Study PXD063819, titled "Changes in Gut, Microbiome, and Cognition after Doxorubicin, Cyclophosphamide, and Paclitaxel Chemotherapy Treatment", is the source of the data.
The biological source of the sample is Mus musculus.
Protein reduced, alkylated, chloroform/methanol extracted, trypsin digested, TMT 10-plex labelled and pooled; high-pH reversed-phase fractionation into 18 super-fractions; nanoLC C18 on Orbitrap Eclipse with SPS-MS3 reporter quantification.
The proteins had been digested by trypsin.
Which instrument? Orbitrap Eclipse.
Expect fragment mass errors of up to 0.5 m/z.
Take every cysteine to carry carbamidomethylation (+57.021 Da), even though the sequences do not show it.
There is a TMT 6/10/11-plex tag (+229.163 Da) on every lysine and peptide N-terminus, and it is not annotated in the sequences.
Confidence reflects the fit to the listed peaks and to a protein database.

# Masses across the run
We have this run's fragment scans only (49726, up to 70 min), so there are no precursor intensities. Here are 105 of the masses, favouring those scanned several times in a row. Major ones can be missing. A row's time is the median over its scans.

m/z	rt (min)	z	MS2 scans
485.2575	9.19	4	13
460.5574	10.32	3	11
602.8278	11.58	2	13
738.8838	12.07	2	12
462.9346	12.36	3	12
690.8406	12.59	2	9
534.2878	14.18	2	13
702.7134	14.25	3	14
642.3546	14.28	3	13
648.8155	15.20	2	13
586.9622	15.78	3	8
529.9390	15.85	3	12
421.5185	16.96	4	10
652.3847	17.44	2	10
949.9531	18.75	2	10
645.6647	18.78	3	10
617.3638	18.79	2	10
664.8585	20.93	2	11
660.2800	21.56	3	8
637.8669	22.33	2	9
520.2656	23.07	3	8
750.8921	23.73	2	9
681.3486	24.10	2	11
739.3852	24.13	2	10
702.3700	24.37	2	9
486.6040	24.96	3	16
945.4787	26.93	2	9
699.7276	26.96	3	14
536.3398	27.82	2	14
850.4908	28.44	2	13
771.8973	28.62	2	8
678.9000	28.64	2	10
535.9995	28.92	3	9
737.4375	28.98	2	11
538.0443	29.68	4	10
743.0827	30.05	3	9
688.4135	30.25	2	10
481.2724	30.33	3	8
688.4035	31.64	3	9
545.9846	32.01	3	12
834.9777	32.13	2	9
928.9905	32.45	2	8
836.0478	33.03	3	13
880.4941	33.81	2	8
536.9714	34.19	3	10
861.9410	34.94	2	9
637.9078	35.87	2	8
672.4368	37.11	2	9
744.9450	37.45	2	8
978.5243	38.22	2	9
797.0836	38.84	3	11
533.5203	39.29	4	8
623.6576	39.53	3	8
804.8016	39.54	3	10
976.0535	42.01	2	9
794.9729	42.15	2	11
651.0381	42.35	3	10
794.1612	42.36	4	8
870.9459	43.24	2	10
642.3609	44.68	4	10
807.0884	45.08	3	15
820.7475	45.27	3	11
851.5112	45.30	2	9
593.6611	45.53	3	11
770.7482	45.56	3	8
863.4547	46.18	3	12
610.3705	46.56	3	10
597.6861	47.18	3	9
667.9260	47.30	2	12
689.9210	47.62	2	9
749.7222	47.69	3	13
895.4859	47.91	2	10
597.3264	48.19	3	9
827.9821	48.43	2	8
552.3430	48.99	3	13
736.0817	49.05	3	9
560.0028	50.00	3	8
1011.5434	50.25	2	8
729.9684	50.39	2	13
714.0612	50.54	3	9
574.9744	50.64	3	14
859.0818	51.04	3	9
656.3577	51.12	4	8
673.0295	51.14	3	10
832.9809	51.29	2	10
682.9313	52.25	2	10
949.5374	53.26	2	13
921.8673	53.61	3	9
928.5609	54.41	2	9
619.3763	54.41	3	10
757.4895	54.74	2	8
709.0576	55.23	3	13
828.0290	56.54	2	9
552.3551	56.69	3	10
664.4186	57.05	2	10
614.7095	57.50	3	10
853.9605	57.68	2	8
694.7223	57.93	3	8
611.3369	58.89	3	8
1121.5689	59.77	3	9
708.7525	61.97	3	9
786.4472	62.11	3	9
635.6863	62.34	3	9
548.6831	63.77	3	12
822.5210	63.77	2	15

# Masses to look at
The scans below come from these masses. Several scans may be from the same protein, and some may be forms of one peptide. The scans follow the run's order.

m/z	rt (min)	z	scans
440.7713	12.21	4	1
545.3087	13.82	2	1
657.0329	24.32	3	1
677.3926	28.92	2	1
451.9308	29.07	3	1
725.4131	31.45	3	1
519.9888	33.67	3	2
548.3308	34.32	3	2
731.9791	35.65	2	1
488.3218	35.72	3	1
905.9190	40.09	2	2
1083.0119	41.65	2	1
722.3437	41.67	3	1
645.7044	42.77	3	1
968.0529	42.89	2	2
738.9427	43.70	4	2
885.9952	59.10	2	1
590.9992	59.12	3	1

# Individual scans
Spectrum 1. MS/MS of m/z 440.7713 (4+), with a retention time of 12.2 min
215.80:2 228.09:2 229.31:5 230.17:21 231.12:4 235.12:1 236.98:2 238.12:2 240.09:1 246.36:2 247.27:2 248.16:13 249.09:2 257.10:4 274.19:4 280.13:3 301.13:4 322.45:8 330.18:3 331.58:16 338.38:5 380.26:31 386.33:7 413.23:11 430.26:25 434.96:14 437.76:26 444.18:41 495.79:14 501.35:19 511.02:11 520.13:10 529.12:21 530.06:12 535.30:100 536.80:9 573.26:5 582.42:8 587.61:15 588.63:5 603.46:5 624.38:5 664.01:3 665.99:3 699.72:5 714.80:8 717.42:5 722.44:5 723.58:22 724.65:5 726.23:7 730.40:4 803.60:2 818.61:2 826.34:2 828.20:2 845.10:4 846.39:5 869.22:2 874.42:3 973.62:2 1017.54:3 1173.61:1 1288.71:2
Candidate: KGDDVKPGTR
ID confidence: 99%
Protein: Granzyme A (Gzma, P11032)
Fragment annotation:
m/z 444.18: y(6) 2+
m/z 380.26: b(3) 2+
m/z 437.76: b(4) 2+
m/z 430.26: y(4)
m/z 501.35: y(7) 2+
m/z 587.61: y(9) 2+ or b(1)
m/z 434.96: y(6)-H2O 2+
m/z 495.79: b(8) 3+
m/z 413.23: y(4)-NH3
m/z 665.99: b(6) 2+
m/z 874.42: b(4)
m/z 973.62: b(5)
m/z 1173.61: y(9)

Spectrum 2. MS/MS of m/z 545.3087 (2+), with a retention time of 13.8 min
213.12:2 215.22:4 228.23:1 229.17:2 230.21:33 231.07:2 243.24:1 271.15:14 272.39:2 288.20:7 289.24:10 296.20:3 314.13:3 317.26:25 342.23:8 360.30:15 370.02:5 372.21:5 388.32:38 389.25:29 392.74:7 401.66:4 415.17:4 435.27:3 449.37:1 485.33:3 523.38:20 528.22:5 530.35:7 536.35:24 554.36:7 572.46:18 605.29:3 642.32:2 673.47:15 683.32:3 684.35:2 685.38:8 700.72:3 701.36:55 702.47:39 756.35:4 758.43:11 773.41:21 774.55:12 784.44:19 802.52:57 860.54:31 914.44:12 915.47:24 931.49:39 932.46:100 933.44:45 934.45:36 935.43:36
Candidate: SAPSETLR
ID confidence: 99%
Protein: Granzyme A (Gzma, P11032)
Fragment annotation:
m/z 802.52: b(6)
m/z 701.36: b(5)
m/z 702.47: y(6)
m/z 388.32: b(2)
m/z 317.26: b(1)
m/z 536.35: precursor-H2O 2+
m/z 915.47: b(7)
m/z 773.41: y(7)
m/z 784.44: b(6)-H2O
m/z 572.46: b(4)
m/z 673.47: a(5)
m/z 360.30: a(2)
m/z 271.15: y(2)-NH3
m/z 774.55: y(7) iso1
m/z 289.24: a(1)
m/z 685.38: y(6)-NH3
m/z 288.20: y(2)
m/z 554.36: b(4)-H2O
m/z 372.21: y(3)-NH3
m/z 756.35: y(7)-NH3
m/z 683.32: b(5)-H2O
m/z 605.29: y(5)
m/z 485.33: b(3)

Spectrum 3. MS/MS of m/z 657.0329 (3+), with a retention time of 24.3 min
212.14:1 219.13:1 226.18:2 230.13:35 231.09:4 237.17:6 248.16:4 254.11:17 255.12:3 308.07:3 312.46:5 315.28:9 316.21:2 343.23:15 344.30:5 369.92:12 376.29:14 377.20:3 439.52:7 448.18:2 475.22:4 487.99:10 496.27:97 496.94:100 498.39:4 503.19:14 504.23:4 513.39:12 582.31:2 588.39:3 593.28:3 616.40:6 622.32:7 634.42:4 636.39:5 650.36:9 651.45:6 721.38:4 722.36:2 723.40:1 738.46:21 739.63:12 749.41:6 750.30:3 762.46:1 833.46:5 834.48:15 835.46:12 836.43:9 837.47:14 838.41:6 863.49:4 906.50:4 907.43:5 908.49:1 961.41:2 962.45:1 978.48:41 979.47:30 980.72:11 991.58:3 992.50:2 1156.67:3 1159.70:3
Candidate: ICFVNDPRPQHK
ID confidence: 99%
Protein: Bleomycin hydrolase (Blmh, Q8R016)
Fragment annotation:
m/z 496.27: y(6) 2+
m/z 978.48: b(6)
m/z 979.47: b(6) iso1
m/z 738.46: y(4)
m/z 343.23: b(1)
m/z 503.19: b(2)
m/z 376.29: y(1)
m/z 369.92: y(4) 2+ or y(7) 3+
m/z 513.39: y(2)
m/z 739.63: y(4) iso1
m/z 315.28: a(1)
m/z 650.36: b(3)
m/z 622.32: a(3)
m/z 616.40: b(8) 2+
m/z 749.41: b(4)
m/z 863.49: b(5)
m/z 475.22: a(2)
m/z 504.23: b(2) iso1
m/z 750.30: b(4) iso1
m/z 377.20: y(1) iso1
m/z 991.58: y(6)
m/z 992.50: y(6) iso1

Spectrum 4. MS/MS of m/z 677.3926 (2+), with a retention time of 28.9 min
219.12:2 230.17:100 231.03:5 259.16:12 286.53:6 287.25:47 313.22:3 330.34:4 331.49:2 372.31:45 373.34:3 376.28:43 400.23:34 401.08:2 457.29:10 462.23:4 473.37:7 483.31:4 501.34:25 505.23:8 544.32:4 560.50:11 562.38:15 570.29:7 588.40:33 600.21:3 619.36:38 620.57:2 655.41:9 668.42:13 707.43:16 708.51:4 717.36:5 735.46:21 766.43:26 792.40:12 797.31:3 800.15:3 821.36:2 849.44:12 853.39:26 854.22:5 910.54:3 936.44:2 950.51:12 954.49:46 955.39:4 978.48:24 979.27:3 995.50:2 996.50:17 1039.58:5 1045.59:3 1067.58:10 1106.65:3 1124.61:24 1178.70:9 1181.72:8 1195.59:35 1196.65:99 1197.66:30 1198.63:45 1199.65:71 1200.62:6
Candidate: GITSFGGEK
ID confidence: 99%
Protein: Granzyme A (Gzma, P11032)
Fragment annotation:
m/z 287.25: b(1)
m/z 954.49: y(7)
m/z 372.31: a(2)
m/z 376.28: y(1)
m/z 619.36: y(4)
m/z 400.23: b(2)
m/z 588.40: b(4)
m/z 766.43: y(5)
m/z 853.39: y(6)
m/z 501.34: b(3)
m/z 978.48: b(8)
m/z 735.46: b(5)
m/z 707.43: a(5)
m/z 562.38: y(3)
m/z 668.42: precursor-H2O 2+
m/z 849.44: b(7)
m/z 259.16: a(1)
m/z 950.51: a(8)
m/z 792.40: b(6)
m/z 1067.58: y(8)
m/z 505.23: y(2)
m/z 473.37: a(3)
m/z 570.29: b(4)-H2O
m/z 717.36: b(5)-H2O
m/z 854.22: y(6) iso1
m/z 544.32: y(3)-H2O
m/z 955.39: y(7) iso1
m/z 483.31: b(3)-H2O
m/z 401.08: b(2) iso1
m/z 936.44: y(7)-H2O

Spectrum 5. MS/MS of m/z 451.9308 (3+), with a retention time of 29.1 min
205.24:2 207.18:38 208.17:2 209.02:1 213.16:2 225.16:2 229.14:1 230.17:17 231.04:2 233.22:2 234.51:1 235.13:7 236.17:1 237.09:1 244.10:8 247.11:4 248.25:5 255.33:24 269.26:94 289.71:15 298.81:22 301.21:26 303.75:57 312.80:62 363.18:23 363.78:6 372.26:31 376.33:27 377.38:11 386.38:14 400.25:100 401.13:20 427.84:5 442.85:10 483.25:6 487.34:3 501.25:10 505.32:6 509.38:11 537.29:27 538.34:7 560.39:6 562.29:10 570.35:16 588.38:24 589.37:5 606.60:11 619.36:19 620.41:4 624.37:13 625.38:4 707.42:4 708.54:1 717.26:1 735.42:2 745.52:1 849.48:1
Same neutral mass as scan 4, in a different charge state and at about the same time. The peaks in common include scan 4's b(3), b(4), b(5), b(7), y(1), y(2), y(3) and y(4).
Candidate: GITSFGGEK
ID confidence: 99%
Protein: Granzyme A (Gzma, P11032)
Fragment annotation:
m/z 400.25: b(2)
m/z 372.26: a(2)
m/z 376.33: y(1)
m/z 301.21: y(4)-H2O 2+
m/z 588.38: b(4)
m/z 401.13: b(2) iso1
m/z 619.36: y(4)
m/z 570.35: b(4)-H2O
m/z 501.25: b(3)
m/z 562.29: y(3)
m/z 505.32: y(2)
m/z 483.25: b(3)-H2O
m/z 589.37: b(4) iso1
m/z 620.41: y(4) iso1
m/z 487.34: y(2)-H2O
m/z 735.42: b(5)
m/z 849.48: b(7)

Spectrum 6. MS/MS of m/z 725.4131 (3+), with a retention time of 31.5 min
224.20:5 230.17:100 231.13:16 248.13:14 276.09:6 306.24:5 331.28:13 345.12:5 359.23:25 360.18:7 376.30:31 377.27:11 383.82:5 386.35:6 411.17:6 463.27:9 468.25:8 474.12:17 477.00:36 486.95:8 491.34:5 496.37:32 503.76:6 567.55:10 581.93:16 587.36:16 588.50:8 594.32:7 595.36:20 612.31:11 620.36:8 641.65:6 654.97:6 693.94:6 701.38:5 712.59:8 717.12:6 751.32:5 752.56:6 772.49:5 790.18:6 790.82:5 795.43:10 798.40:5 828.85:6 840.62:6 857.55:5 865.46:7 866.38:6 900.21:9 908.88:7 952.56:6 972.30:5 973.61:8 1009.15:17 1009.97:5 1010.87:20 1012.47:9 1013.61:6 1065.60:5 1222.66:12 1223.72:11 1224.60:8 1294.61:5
Candidate: EHVKPLFNMEDK
ID confidence: 99%
Protein: Bleomycin hydrolase (Blmh, Q8R016)
Fragment annotation:
m/z 477.00: b(4) 2+
m/z 496.37: b(2)
m/z 376.30: y(1)
m/z 359.23: b(1)
m/z 595.36: b(3)
m/z 581.93: b(6) 2+
m/z 331.28: a(1)
m/z 1222.66: y(8)
m/z 1223.72: y(8) iso1
m/z 377.27: y(1) iso1
m/z 612.31: y(8) 2+
m/z 1012.47: y(6)
m/z 900.21: b(11) 2+
m/z 468.25: a(2)
m/z 712.59: b(8) 2+
m/z 620.36: y(3)
m/z 360.18: b(1) iso1
m/z 865.46: y(5)
m/z 952.56: b(4)
m/z 1013.61: y(6) iso1
m/z 491.34: y(2)
m/z 751.32: y(4)

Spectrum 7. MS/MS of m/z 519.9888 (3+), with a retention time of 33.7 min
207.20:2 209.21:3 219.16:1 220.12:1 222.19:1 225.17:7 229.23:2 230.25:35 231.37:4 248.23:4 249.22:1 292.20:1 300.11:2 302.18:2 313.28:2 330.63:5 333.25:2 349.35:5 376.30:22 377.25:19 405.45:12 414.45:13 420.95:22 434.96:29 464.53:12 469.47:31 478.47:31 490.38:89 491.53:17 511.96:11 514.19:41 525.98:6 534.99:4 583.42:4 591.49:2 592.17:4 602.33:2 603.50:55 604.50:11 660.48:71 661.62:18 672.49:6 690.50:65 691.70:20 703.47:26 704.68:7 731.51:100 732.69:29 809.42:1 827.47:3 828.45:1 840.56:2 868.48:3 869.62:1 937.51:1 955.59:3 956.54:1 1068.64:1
Candidate: FILGAHSINK
ID confidence: 99%
Protein: Granzyme A (Gzma, P11032)
Fragment annotation:
m/z 731.51: b(5)
m/z 490.38: y(2) or b(2)
m/z 660.48: b(4)
m/z 690.50: y(4)
m/z 603.50: y(3) or b(3)
m/z 514.19: precursor-H2O 3+
m/z 469.47: b(7)-H2O 2+ or y(7)-H2O 2+
m/z 478.47: y(7) 2+ or b(7) 2+
m/z 434.96: b(6) 2+
m/z 732.69: b(5) iso1
m/z 703.47: a(5)
m/z 376.30: y(1)
m/z 691.70: y(4) iso1
m/z 661.62: b(4) iso1
m/z 414.45: y(5) 2+
m/z 405.45: y(5)-H2O 2+
m/z 672.49: y(4)-H2O
m/z 349.35: a(1)
m/z 592.17: b(9) 2+
m/z 827.47: y(5)
m/z 868.48: b(6)
m/z 591.49: y(9) 2+
m/z 828.45: y(5) iso1
m/z 869.62: b(6) iso1

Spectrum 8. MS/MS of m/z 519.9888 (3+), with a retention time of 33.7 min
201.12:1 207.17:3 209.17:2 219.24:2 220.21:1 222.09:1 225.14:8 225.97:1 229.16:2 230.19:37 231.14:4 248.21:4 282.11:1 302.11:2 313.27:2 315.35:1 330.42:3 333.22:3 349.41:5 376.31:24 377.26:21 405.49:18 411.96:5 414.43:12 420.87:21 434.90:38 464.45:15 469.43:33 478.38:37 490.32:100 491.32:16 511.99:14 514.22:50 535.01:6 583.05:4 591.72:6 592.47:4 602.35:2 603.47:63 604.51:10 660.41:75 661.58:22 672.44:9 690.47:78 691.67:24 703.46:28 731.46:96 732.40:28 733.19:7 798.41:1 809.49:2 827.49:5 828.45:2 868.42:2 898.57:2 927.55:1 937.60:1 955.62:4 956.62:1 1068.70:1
Same precursor as scan 7 and at about the same time. Shared peaks include that scan's b(4), b(5), b(6) 2+, y(1), y(4), y(5) and y(5) 2+.
Candidate: FILGAHSINK
ID confidence: 99%
Protein: Granzyme A (Gzma, P11032)
Fragment annotation:
m/z 490.32: y(2) or b(2)
m/z 731.46: b(5)
m/z 690.47: y(4)
m/z 660.41: b(4)
m/z 603.47: y(3) or b(3)
m/z 514.22: precursor-H2O 3+
m/z 434.90: b(6) 2+
m/z 478.38: y(7) 2+ or b(7) 2+
m/z 469.43: b(7)-H2O 2+ or y(7)-H2O 2+
m/z 703.46: a(5)
m/z 732.40: b(5) iso1
m/z 691.67: y(4) iso1
m/z 376.31: y(1)
m/z 661.58: b(4) iso1
m/z 405.49: y(5)-H2O 2+
m/z 414.43: y(5) 2+
m/z 672.44: y(4)-H2O
m/z 827.49: y(5)
m/z 349.41: a(1)
m/z 898.57: y(6)
m/z 828.45: y(5) iso1

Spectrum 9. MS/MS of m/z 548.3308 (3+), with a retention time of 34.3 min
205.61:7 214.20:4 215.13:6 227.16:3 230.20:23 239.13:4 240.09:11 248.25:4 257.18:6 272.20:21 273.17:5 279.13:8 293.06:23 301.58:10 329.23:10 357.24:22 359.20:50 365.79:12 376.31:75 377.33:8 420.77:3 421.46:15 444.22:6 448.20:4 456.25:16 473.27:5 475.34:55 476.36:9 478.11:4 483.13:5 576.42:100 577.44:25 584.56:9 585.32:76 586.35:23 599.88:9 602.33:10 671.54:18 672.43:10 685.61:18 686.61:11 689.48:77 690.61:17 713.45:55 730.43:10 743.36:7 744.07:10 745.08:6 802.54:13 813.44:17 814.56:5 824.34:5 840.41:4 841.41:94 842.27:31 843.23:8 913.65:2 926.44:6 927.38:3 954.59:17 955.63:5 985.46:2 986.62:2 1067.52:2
Candidate: EPEQQILTVK
ID confidence: 99%
Protein: Granzyme A (Gzma, P11032)
Fragment annotation:
m/z 576.42: y(3)
m/z 841.41: b(5)
m/z 689.48: y(4)
m/z 585.32: b(3)
m/z 376.31: y(1)
m/z 713.45: b(4)
m/z 475.34: y(2)
m/z 359.20: b(1)
m/z 842.27: b(5) iso1
m/z 577.44: y(3) iso1
m/z 586.35: b(3) iso1
m/z 357.24: b(4) 2+
m/z 671.54: y(4)-H2O
m/z 690.61: y(4) iso1
m/z 954.59: b(6)
m/z 456.25: b(2)
m/z 421.46: b(5) 2+
m/z 802.54: y(5)
m/z 476.36: y(2) iso1
m/z 377.33: y(1) iso1
m/z 955.63: b(6) iso1
m/z 1067.52: b(7)

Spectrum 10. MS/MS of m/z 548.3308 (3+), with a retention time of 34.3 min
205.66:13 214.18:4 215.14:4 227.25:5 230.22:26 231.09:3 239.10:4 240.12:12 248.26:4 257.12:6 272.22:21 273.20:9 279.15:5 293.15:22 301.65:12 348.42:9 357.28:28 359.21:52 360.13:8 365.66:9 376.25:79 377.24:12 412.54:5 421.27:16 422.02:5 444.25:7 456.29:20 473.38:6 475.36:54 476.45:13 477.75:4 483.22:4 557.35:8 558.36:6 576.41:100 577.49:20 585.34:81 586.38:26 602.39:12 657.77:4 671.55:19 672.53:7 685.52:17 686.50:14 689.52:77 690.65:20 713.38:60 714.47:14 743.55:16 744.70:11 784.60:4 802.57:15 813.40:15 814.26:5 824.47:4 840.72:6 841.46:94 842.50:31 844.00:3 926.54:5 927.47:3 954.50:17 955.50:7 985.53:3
Same precursor as scan 9 and at about the same time. The peaks in common include scan 9's b(5), b(5) 2+, b(6), y(1), y(2), y(3), y(4) and y(5).
Candidate: EPEQQILTVK
ID confidence: 99%
Protein: Granzyme A (Gzma, P11032)
Fragment annotation:
m/z 576.41: y(3)
m/z 841.46: b(5)
m/z 585.34: b(3)
m/z 376.25: y(1)
m/z 689.52: y(4)
m/z 713.38: b(4)
m/z 475.36: y(2)
m/z 359.21: b(1)
m/z 842.50: b(5) iso1
m/z 586.38: b(3) iso1
m/z 690.65: y(4) iso1
m/z 456.29: b(2)
m/z 577.49: y(3) iso1
m/z 671.55: y(4)-H2O
m/z 954.50: b(6)
m/z 421.27: b(5) 2+
m/z 802.57: y(5)
m/z 714.47: b(4) iso1
m/z 476.45: y(2) iso1
m/z 377.24: y(1) iso1
m/z 557.35: a(3)
m/z 360.13: b(1) iso1
m/z 955.50: b(6) iso1
m/z 477.75: b(6) 2+
m/z 784.60: y(5)-H2O

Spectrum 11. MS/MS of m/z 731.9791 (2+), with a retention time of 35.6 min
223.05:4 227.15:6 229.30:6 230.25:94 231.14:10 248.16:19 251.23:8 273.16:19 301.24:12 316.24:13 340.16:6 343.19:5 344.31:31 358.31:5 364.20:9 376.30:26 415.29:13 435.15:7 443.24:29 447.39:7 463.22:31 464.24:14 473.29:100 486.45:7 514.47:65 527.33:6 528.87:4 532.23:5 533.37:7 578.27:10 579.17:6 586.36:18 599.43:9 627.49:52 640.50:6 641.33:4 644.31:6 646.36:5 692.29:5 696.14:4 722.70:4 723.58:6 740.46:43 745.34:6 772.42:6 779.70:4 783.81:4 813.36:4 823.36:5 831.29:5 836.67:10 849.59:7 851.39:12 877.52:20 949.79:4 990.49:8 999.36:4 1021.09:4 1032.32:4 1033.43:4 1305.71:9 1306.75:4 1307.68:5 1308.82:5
Candidate: NVAILHLPK
ID confidence: 99%
Protein: Granzyme A (Gzma, P11032)
Fragment annotation:
m/z 473.29: y(2)
m/z 514.47: b(3)
m/z 627.49: b(4)
m/z 740.46: b(5)
m/z 344.31: b(1)
m/z 443.24: b(2)
m/z 376.30: y(1)
m/z 877.52: b(6)
m/z 586.36: y(3)
m/z 415.29: a(2)
m/z 316.24: a(1)
m/z 836.67: y(5)
m/z 599.43: a(4)
m/z 990.49: b(7)
m/z 849.59: a(6)
m/z 486.45: a(3)
m/z 358.31: y(1)-H2O

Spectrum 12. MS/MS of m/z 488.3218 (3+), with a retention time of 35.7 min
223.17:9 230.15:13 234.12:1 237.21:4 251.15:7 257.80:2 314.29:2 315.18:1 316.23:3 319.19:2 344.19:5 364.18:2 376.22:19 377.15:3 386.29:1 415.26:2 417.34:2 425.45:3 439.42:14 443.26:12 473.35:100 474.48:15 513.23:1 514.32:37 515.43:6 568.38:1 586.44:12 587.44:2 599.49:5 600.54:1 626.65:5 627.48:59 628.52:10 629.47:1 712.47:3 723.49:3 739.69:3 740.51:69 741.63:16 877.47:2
The same neutral mass as scan 11, at another charge and at about the same time. Shared peaks include scan 11's b(1), b(2), b(3), b(4), b(5), y(1), y(2) and y(3).
Candidate: NVAILHLPK
ID confidence: 99%
Protein: Granzyme A (Gzma, P11032)
Fragment annotation:
m/z 473.35: y(2)
m/z 740.51: b(5)
m/z 627.48: b(4)
m/z 514.32: b(3)
m/z 376.22: y(1)
m/z 741.63: b(5) iso1
m/z 474.48: y(2) iso1
m/z 439.42: b(6) 2+
m/z 586.44: y(3)
m/z 443.26: b(2)
m/z 628.52: b(4) iso1
m/z 515.43: b(3) iso1
m/z 344.19: b(1)
m/z 237.21: y(2) 2+
m/z 316.23: a(1)
m/z 723.49: y(4)
m/z 377.15: y(1) iso1
m/z 415.26: a(2)
m/z 587.44: y(3) iso1

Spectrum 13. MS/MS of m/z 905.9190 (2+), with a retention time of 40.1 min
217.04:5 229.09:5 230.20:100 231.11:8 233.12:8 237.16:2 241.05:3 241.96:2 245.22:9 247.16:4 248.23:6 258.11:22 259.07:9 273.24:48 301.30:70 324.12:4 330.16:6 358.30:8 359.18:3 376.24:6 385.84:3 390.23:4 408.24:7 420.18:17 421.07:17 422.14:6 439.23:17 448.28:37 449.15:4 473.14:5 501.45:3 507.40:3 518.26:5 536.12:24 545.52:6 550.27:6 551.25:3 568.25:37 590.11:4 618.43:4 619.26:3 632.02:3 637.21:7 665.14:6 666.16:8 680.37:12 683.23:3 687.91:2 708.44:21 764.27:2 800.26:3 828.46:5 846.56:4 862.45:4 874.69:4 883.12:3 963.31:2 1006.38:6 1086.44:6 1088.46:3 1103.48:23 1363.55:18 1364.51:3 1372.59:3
Candidate: AFPYPCYDEYTR
ID confidence: 99%
Protein: Granzyme A (Gzma, P11032)
Fragment annotation:
m/z 301.30: b(1)
m/z 273.24: a(1)
m/z 448.28: b(2)
m/z 568.25: y(4)
m/z 1103.48: y(8)
m/z 258.11: y(2)-H2O
m/z 708.44: b(4)
m/z 1363.55: y(10)
m/z 420.18: a(2)
m/z 439.23: y(3)
m/z 680.37: a(4)
m/z 1086.44: y(8)-NH3
m/z 550.27: y(4)-H2O
m/z 1006.38: y(7)
m/z 828.46: y(6)-H2O
m/z 449.15: b(2) iso1
m/z 1372.59: b(9)
m/z 1364.51: y(10) iso1
m/z 683.23: y(5)

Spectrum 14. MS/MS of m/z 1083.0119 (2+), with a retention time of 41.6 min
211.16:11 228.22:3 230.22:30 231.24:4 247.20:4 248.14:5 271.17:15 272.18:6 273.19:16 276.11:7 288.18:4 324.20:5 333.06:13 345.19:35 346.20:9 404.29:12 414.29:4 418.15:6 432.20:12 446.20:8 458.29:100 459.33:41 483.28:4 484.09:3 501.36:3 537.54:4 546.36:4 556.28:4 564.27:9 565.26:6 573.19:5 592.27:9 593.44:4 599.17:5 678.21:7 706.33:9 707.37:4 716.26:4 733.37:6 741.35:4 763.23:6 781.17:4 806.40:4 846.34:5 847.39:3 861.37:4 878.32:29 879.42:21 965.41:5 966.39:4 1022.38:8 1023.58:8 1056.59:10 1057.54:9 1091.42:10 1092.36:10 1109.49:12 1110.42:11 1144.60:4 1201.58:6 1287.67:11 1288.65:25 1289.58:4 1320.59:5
Candidate: DSCNGDSGSPLLCDGILR
ID confidence: 99%
Protein: Granzyme A (Gzma, P11032)
Fragment annotation:
m/z 458.29: y(4)
m/z 459.33: y(4) iso1
m/z 345.19: b(1)
m/z 878.32: b(6)
m/z 879.42: b(6) iso1
m/z 271.17: y(2)-NH3
m/z 1109.49: b(9)
m/z 432.20: b(2)
m/z 404.29: a(2)
m/z 1287.67: y(12)
m/z 1056.59: y(9)
m/z 1092.36: b(9)-NH3
m/z 1091.42: b(9)-H2O
m/z 564.27: a(3)
m/z 592.27: b(3)
m/z 706.33: b(4)
m/z 1022.38: b(8)
m/z 678.21: a(4)
m/z 763.23: b(5)
m/z 733.37: y(6)
m/z 965.41: b(7)
m/z 573.19: y(5)
m/z 846.34: y(7)
m/z 716.26: y(6)-NH3
m/z 288.18: y(2)
m/z 593.44: b(3) iso1
m/z 414.29: b(2)-H2O
m/z 707.37: b(4) iso1
m/z 556.28: y(5)-NH3
m/z 966.39: b(7) iso1
m/z 861.37: b(6)-NH3
m/z 847.39: y(7) iso1

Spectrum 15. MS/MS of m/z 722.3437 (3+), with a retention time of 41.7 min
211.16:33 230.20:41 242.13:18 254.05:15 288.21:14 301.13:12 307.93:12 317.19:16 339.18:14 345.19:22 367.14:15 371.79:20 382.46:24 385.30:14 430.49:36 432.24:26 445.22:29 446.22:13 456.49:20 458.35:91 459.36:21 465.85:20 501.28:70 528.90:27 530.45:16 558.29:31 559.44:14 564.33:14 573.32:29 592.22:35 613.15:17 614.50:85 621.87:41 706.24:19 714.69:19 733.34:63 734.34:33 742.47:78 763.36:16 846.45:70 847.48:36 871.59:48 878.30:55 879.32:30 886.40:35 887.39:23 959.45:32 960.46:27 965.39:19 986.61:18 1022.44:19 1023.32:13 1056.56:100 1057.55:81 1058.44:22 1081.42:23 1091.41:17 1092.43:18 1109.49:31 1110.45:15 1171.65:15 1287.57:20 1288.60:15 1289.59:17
The same neutral mass as scan 14, in a different charge state and at about the same time. Shared peaks include scan 14's b(9), y(2), y(4), y(5), y(6), y(7), y(9) and y(12).
Candidate: DSCNGDSGSPLLCDGILR
ID confidence: 99%
Protein: Granzyme A (Gzma, P11032)
Fragment annotation:
m/z 1056.56: y(9)
m/z 458.35: y(4)
m/z 1057.55: y(9) iso1
m/z 846.45: y(7)
m/z 733.34: y(6)
m/z 878.30: b(6)
m/z 847.48: y(7) iso1
m/z 592.22: b(3)
m/z 734.34: y(6) iso1
m/z 959.45: y(8)
m/z 1109.49: b(9)
m/z 879.32: b(6) iso1
m/z 573.32: y(5)
m/z 528.90: y(9) 2+
m/z 432.24: b(2)
m/z 345.19: b(1)
m/z 459.36: y(4) iso1
m/z 1287.57: y(12)
m/z 706.24: b(4)
m/z 965.39: b(7)
m/z 1022.44: b(8)
m/z 1092.43: b(9)-NH3
m/z 1091.41: b(9)-H2O
m/z 317.19: a(1)
m/z 763.36: b(5)
m/z 367.14: y(6) 2+
m/z 1288.60: y(12) iso1
m/z 1110.45: b(9) iso1
m/z 564.33: a(3)
m/z 288.21: y(2)
m/z 1023.32: b(8) iso1

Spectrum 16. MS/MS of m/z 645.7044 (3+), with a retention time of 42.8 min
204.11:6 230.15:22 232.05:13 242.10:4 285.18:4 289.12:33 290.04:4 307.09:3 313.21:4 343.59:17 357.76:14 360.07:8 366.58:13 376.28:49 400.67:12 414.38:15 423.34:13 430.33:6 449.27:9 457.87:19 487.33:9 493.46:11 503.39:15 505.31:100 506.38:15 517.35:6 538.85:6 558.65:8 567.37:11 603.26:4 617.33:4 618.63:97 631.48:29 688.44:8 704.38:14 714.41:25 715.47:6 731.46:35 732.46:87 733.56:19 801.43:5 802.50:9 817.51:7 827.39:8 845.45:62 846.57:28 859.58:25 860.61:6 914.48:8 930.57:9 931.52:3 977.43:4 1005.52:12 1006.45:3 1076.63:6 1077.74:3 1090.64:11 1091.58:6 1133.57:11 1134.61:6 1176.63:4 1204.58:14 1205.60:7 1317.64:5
Candidate: LSSNTICAGALIEK
ID confidence: 99%
Protein: Granzyme A (Gzma, P11032)
Fragment annotation:
m/z 505.31: y(2)
m/z 618.63: y(3)
m/z 732.46: b(5)
m/z 845.45: b(6)
m/z 376.28: y(1)
m/z 731.46: y(4)
m/z 631.48: b(4)
m/z 846.57: b(6) iso1
m/z 859.58: y(6)
m/z 714.41: b(5)-H2O or y(4)-NH3
m/z 733.56: b(5) iso1
m/z 503.39: b(7) 2+
m/z 506.38: y(2) iso1
m/z 1204.58: b(10)
m/z 704.38: a(5)
m/z 423.34: b(6) 2+
m/z 1005.52: b(7)
m/z 1133.57: b(9)
m/z 1090.64: y(8)
m/z 567.37: b(9) 2+
m/z 802.50: y(5)
m/z 930.57: y(7)
m/z 487.33: y(2)-H2O
m/z 827.39: b(6)-H2O
m/z 1205.60: b(10) iso1
m/z 817.51: a(6)
m/z 430.33: b(2)
m/z 517.35: b(3)
m/z 1076.63: b(8)
m/z 860.61: y(6) iso1
m/z 538.85: b(8) 2+
m/z 1134.61: b(9) iso1
m/z 1091.58: y(8) iso1
m/z 1317.64: b(11)
m/z 1077.74: b(8) iso1
m/z 931.52: y(7) iso1
m/z 1006.45: b(7) iso1

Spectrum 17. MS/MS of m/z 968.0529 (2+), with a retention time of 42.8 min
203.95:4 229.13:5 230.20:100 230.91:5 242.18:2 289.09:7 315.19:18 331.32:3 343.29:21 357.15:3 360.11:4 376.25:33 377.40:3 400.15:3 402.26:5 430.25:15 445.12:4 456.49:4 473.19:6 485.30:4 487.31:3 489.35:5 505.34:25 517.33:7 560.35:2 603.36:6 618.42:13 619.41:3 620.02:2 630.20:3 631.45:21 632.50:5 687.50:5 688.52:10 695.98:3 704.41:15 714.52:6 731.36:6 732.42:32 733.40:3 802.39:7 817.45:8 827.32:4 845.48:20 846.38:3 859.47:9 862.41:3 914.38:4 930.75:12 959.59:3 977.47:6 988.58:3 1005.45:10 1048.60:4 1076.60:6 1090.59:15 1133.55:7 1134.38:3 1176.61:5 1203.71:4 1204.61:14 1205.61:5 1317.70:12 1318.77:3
The same neutral mass as scan 16, in a different charge state and at about the same time. Recurring here: that scan's y(1), y(2), y(3), y(4), y(5), y(6), y(7) and y(8).
Candidate: LSSNTICAGALIEK
ID confidence: 99%
Protein: Granzyme A (Gzma, P11032)
Fragment annotation:
m/z 376.25: y(1)
m/z 732.42: b(5)
m/z 505.34: y(2)
m/z 631.45: b(4)
m/z 343.29: b(1)
m/z 845.48: b(6)
m/z 315.19: a(1)
m/z 430.25: b(2)
m/z 704.41: a(5)
m/z 1090.59: y(8)
m/z 1204.61: b(10)
m/z 618.42: y(3)
m/z 930.75: y(7)
m/z 1317.70: b(11)
m/z 1005.45: b(7)
m/z 859.47: y(6)
m/z 817.45: a(6)
m/z 1133.55: b(9)
m/z 802.39: y(5)
m/z 517.33: b(3)
m/z 731.36: y(4)
m/z 1076.60: b(8)
m/z 977.47: a(7)
m/z 603.36: a(4)
m/z 1176.61: a(10)
m/z 489.35: a(3)
m/z 1205.61: b(10) iso1
m/z 632.50: b(4) iso1
m/z 402.26: a(2)
m/z 1203.71: y(9)
m/z 1048.60: a(8)
m/z 1134.38: b(9) iso1
m/z 377.40: y(1) iso1
m/z 1318.77: b(11) iso1
m/z 846.38: b(6) iso1
m/z 733.40: b(5) iso1
m/z 487.31: y(2)-H2O
m/z 619.41: y(3) iso1
m/z 988.58: b(7)-NH3

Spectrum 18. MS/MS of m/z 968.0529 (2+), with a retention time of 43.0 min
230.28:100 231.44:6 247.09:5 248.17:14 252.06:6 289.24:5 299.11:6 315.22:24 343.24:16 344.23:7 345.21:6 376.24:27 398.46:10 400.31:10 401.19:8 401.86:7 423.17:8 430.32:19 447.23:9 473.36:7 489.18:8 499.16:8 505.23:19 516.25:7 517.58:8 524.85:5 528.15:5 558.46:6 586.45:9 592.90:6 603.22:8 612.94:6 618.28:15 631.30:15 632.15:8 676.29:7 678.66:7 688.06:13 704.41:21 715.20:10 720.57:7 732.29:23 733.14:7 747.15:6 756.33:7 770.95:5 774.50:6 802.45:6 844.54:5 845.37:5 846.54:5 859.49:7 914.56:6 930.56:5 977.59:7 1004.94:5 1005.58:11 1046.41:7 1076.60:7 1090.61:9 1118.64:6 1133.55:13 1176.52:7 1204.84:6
Same precursor as scan 17 and at about the same time. Shared peaks include that scan's b(9), y(1), y(2), y(3), y(5), y(6), y(7) and y(8).
Candidate: LSSNTICAGALIEK
ID confidence: 99%
Protein: Granzyme A (Gzma, P11032)
Fragment annotation:
m/z 376.24: y(1)
m/z 315.22: a(1)
m/z 732.29: b(5)
m/z 704.41: a(5)
m/z 430.32: b(2)
m/z 505.23: y(2)
m/z 343.24: b(1)
m/z 631.30: b(4)
m/z 618.28: y(3)
m/z 1133.55: b(9)
m/z 1005.58: b(7)
m/z 715.20: b(5)-NH3
m/z 1090.61: y(8)
m/z 489.18: a(3)
m/z 603.22: a(4)
m/z 499.16: b(3)-H2O
m/z 1076.60: b(8)
m/z 859.49: y(6)
m/z 977.59: a(7)
m/z 733.14: b(5) iso1
m/z 802.45: y(5)
m/z 845.37: b(6)
m/z 930.56: y(7)

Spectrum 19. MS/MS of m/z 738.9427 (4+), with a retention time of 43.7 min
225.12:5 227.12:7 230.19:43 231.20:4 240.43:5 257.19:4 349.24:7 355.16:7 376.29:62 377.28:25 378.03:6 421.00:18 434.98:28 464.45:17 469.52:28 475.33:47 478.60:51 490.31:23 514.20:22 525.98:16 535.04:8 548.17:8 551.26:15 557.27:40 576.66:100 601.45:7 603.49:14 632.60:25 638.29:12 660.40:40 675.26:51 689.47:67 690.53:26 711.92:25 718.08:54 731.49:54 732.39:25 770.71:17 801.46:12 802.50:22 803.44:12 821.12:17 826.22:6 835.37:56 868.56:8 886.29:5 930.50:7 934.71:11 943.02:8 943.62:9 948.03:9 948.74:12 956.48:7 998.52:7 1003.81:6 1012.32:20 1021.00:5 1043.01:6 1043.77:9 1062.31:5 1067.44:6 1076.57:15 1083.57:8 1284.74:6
Against scan 9, the neutral mass is about 1309.77 Da heavier. Shared peaks include that scan's y(1), y(2), y(4) and y(5). Moved by the same mass, divided by the ion's charge: that scan's b(4) 2+ to 1012.32 (b(14) 2+ here), b(5) 2+ to 1076.57 (b(15) 2+ here).
Candidate: FILGAHSINKEPEQQILTVK
ID confidence: 99%
Protein: Granzyme A (Gzma, P11032)
Fragment annotation:
m/z 689.47: y(4)
m/z 376.29: y(1)
m/z 835.37: b(11) 2+
m/z 731.49: b(5)
m/z 718.08: b(15) 3+
m/z 478.60: b(7) 2+
m/z 675.26: b(14) 3+
m/z 475.33: y(2)
m/z 660.40: b(4)
m/z 557.27: b(11) 3+
m/z 434.98: b(6) 2+
m/z 690.53: y(4) iso1
m/z 732.39: b(5) iso1
m/z 632.60: b(13) 3+
m/z 490.31: b(2)
m/z 514.20: b(10) 3+
m/z 802.50: y(5)
m/z 1012.32: b(14) 2+
m/z 770.71: b(10) 2+
m/z 1076.57: b(15) 2+
m/z 603.49: b(3)
m/z 803.44: y(5) iso1
m/z 948.03: b(13) 2+
m/z 943.02: y(12) 2+
m/z 535.04: b(8) 2+
m/z 868.56: b(6)
m/z 349.24: a(1)
m/z 930.50: y(6)
m/z 1284.74: y(9)
m/z 1043.01: y(14) 2+
m/z 886.29: y(11) 2+

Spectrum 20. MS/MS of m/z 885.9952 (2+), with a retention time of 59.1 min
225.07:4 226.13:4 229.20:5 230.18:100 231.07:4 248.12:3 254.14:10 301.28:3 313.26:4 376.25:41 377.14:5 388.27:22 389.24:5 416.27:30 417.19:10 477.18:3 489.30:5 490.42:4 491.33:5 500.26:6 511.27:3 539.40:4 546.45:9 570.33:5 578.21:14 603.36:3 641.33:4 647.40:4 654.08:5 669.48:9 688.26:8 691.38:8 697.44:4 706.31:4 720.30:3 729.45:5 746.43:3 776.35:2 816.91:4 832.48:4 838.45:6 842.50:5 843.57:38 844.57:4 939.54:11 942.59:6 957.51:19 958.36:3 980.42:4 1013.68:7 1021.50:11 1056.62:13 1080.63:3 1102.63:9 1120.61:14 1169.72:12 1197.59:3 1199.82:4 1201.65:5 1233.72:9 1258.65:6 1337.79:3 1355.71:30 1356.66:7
Candidate: WPGVYTFLSDK
ID confidence: 99%
Protein: Granzyme A (Gzma, P11032)
Fragment annotation:
m/z 376.25: y(1)
m/z 416.27: b(1)
m/z 1355.71: y(10)
m/z 388.27: a(1)
m/z 578.21: y(3)
m/z 939.54: y(6)
m/z 417.19: b(1) iso1
m/z 669.48: b(4) or y(10)-H2O 2+
m/z 1102.63: y(7)
m/z 691.38: y(4)
m/z 1356.66: y(10) iso1
m/z 838.45: y(5)
m/z 1258.65: y(9)
m/z 570.33: b(3)
m/z 491.33: y(2)
m/z 1201.65: y(8)
m/z 377.14: y(1) iso1
m/z 832.48: b(5)
m/z 641.33: a(4)
m/z 1080.63: b(7)
m/z 1337.79: y(10)-H2O

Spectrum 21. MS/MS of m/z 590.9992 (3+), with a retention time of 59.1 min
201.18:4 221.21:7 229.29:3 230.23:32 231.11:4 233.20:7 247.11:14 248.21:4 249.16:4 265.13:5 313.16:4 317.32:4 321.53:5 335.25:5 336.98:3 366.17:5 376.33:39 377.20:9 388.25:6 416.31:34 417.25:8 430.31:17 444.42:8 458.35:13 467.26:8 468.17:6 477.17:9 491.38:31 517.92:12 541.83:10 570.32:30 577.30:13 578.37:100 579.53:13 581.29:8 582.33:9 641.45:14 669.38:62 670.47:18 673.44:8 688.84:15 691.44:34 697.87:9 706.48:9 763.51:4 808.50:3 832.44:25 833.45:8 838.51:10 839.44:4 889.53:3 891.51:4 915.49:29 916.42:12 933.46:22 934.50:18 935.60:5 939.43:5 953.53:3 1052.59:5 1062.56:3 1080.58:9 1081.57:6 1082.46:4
Same neutral mass as scan 20, at another charge and at about the same time. Shared peaks include scan 20's b(5), b(7), y(1), y(2), y(3), y(4), y(5) and y(6).
Candidate: WPGVYTFLSDK
ID confidence: 99%
Protein: Granzyme A (Gzma, P11032)
Fragment annotation:
m/z 578.37: y(3)
m/z 669.38: b(4)
m/z 376.33: y(1)
m/z 416.31: b(1)
m/z 691.44: y(4)
m/z 491.38: y(2)
m/z 570.32: b(3)
m/z 915.49: b(6)-H2O
m/z 832.44: b(5)
m/z 933.46: b(6)
m/z 670.47: b(4) iso1
m/z 579.53: y(3) iso1
m/z 458.35: b(6)-H2O 2+
m/z 916.42: b(6)-H2O iso1
m/z 838.51: y(5)
m/z 377.20: y(1) iso1
m/z 1080.58: b(7)
m/z 833.45: b(5) iso1
m/z 673.44: y(4)-H2O
m/z 467.26: b(6) 2+
m/z 417.25: b(1) iso1
m/z 388.25: a(1)
m/z 1081.57: b(7) iso1
m/z 939.43: y(6)
m/z 839.44: y(5) iso1
m/z 1062.56: b(7)-H2O

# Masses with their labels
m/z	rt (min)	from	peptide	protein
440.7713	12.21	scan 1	KGDDVKPGTR	Gzma
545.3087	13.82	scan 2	SAPSETLR	Gzma
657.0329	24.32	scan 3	ICFVNDPRPQHK	Blmh
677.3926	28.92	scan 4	GITSFGGEK	Gzma
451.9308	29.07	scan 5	GITSFGGEK	Gzma
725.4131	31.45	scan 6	EHVKPLFNMEDK	Blmh
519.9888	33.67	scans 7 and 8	FILGAHSINK	Gzma
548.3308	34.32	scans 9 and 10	EPEQQILTVK	Gzma
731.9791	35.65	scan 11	NVAILHLPK	Gzma
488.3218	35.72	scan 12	NVAILHLPK	Gzma
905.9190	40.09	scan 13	AFPYPCYDEYTR	Gzma
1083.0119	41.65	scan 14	DSCNGDSGSPLLCDGILR	Gzma
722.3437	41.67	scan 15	DSCNGDSGSPLLCDGILR	Gzma
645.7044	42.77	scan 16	LSSNTICAGALIEK	Gzma
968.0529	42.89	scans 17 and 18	LSSNTICAGALIEK	Gzma
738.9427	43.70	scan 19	FILGAHSINKEPEQQILTVK	Gzma
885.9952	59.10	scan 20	WPGVYTFLSDK	Gzma
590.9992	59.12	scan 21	WPGVYTFLSDK	Gzma

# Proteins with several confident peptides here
- Scans 1, 2, 4, 5, 7, 8, 9, 10, 11, 12, 13, 14, 15, 16, 17, 18, 19, 20 and 21: 11 peptides of Granzyme A (Gzma, P11032). These scans cover residues 48-61, 78-97, 99-110, 128-146, 159-166, 205-231 and 237-247 of its 260 residues.
- Scans 3 and 6: 2 peptides of Bleomycin hydrolase (Blmh, Q8R016). These scans cover residues 256-279 of its 455 residues.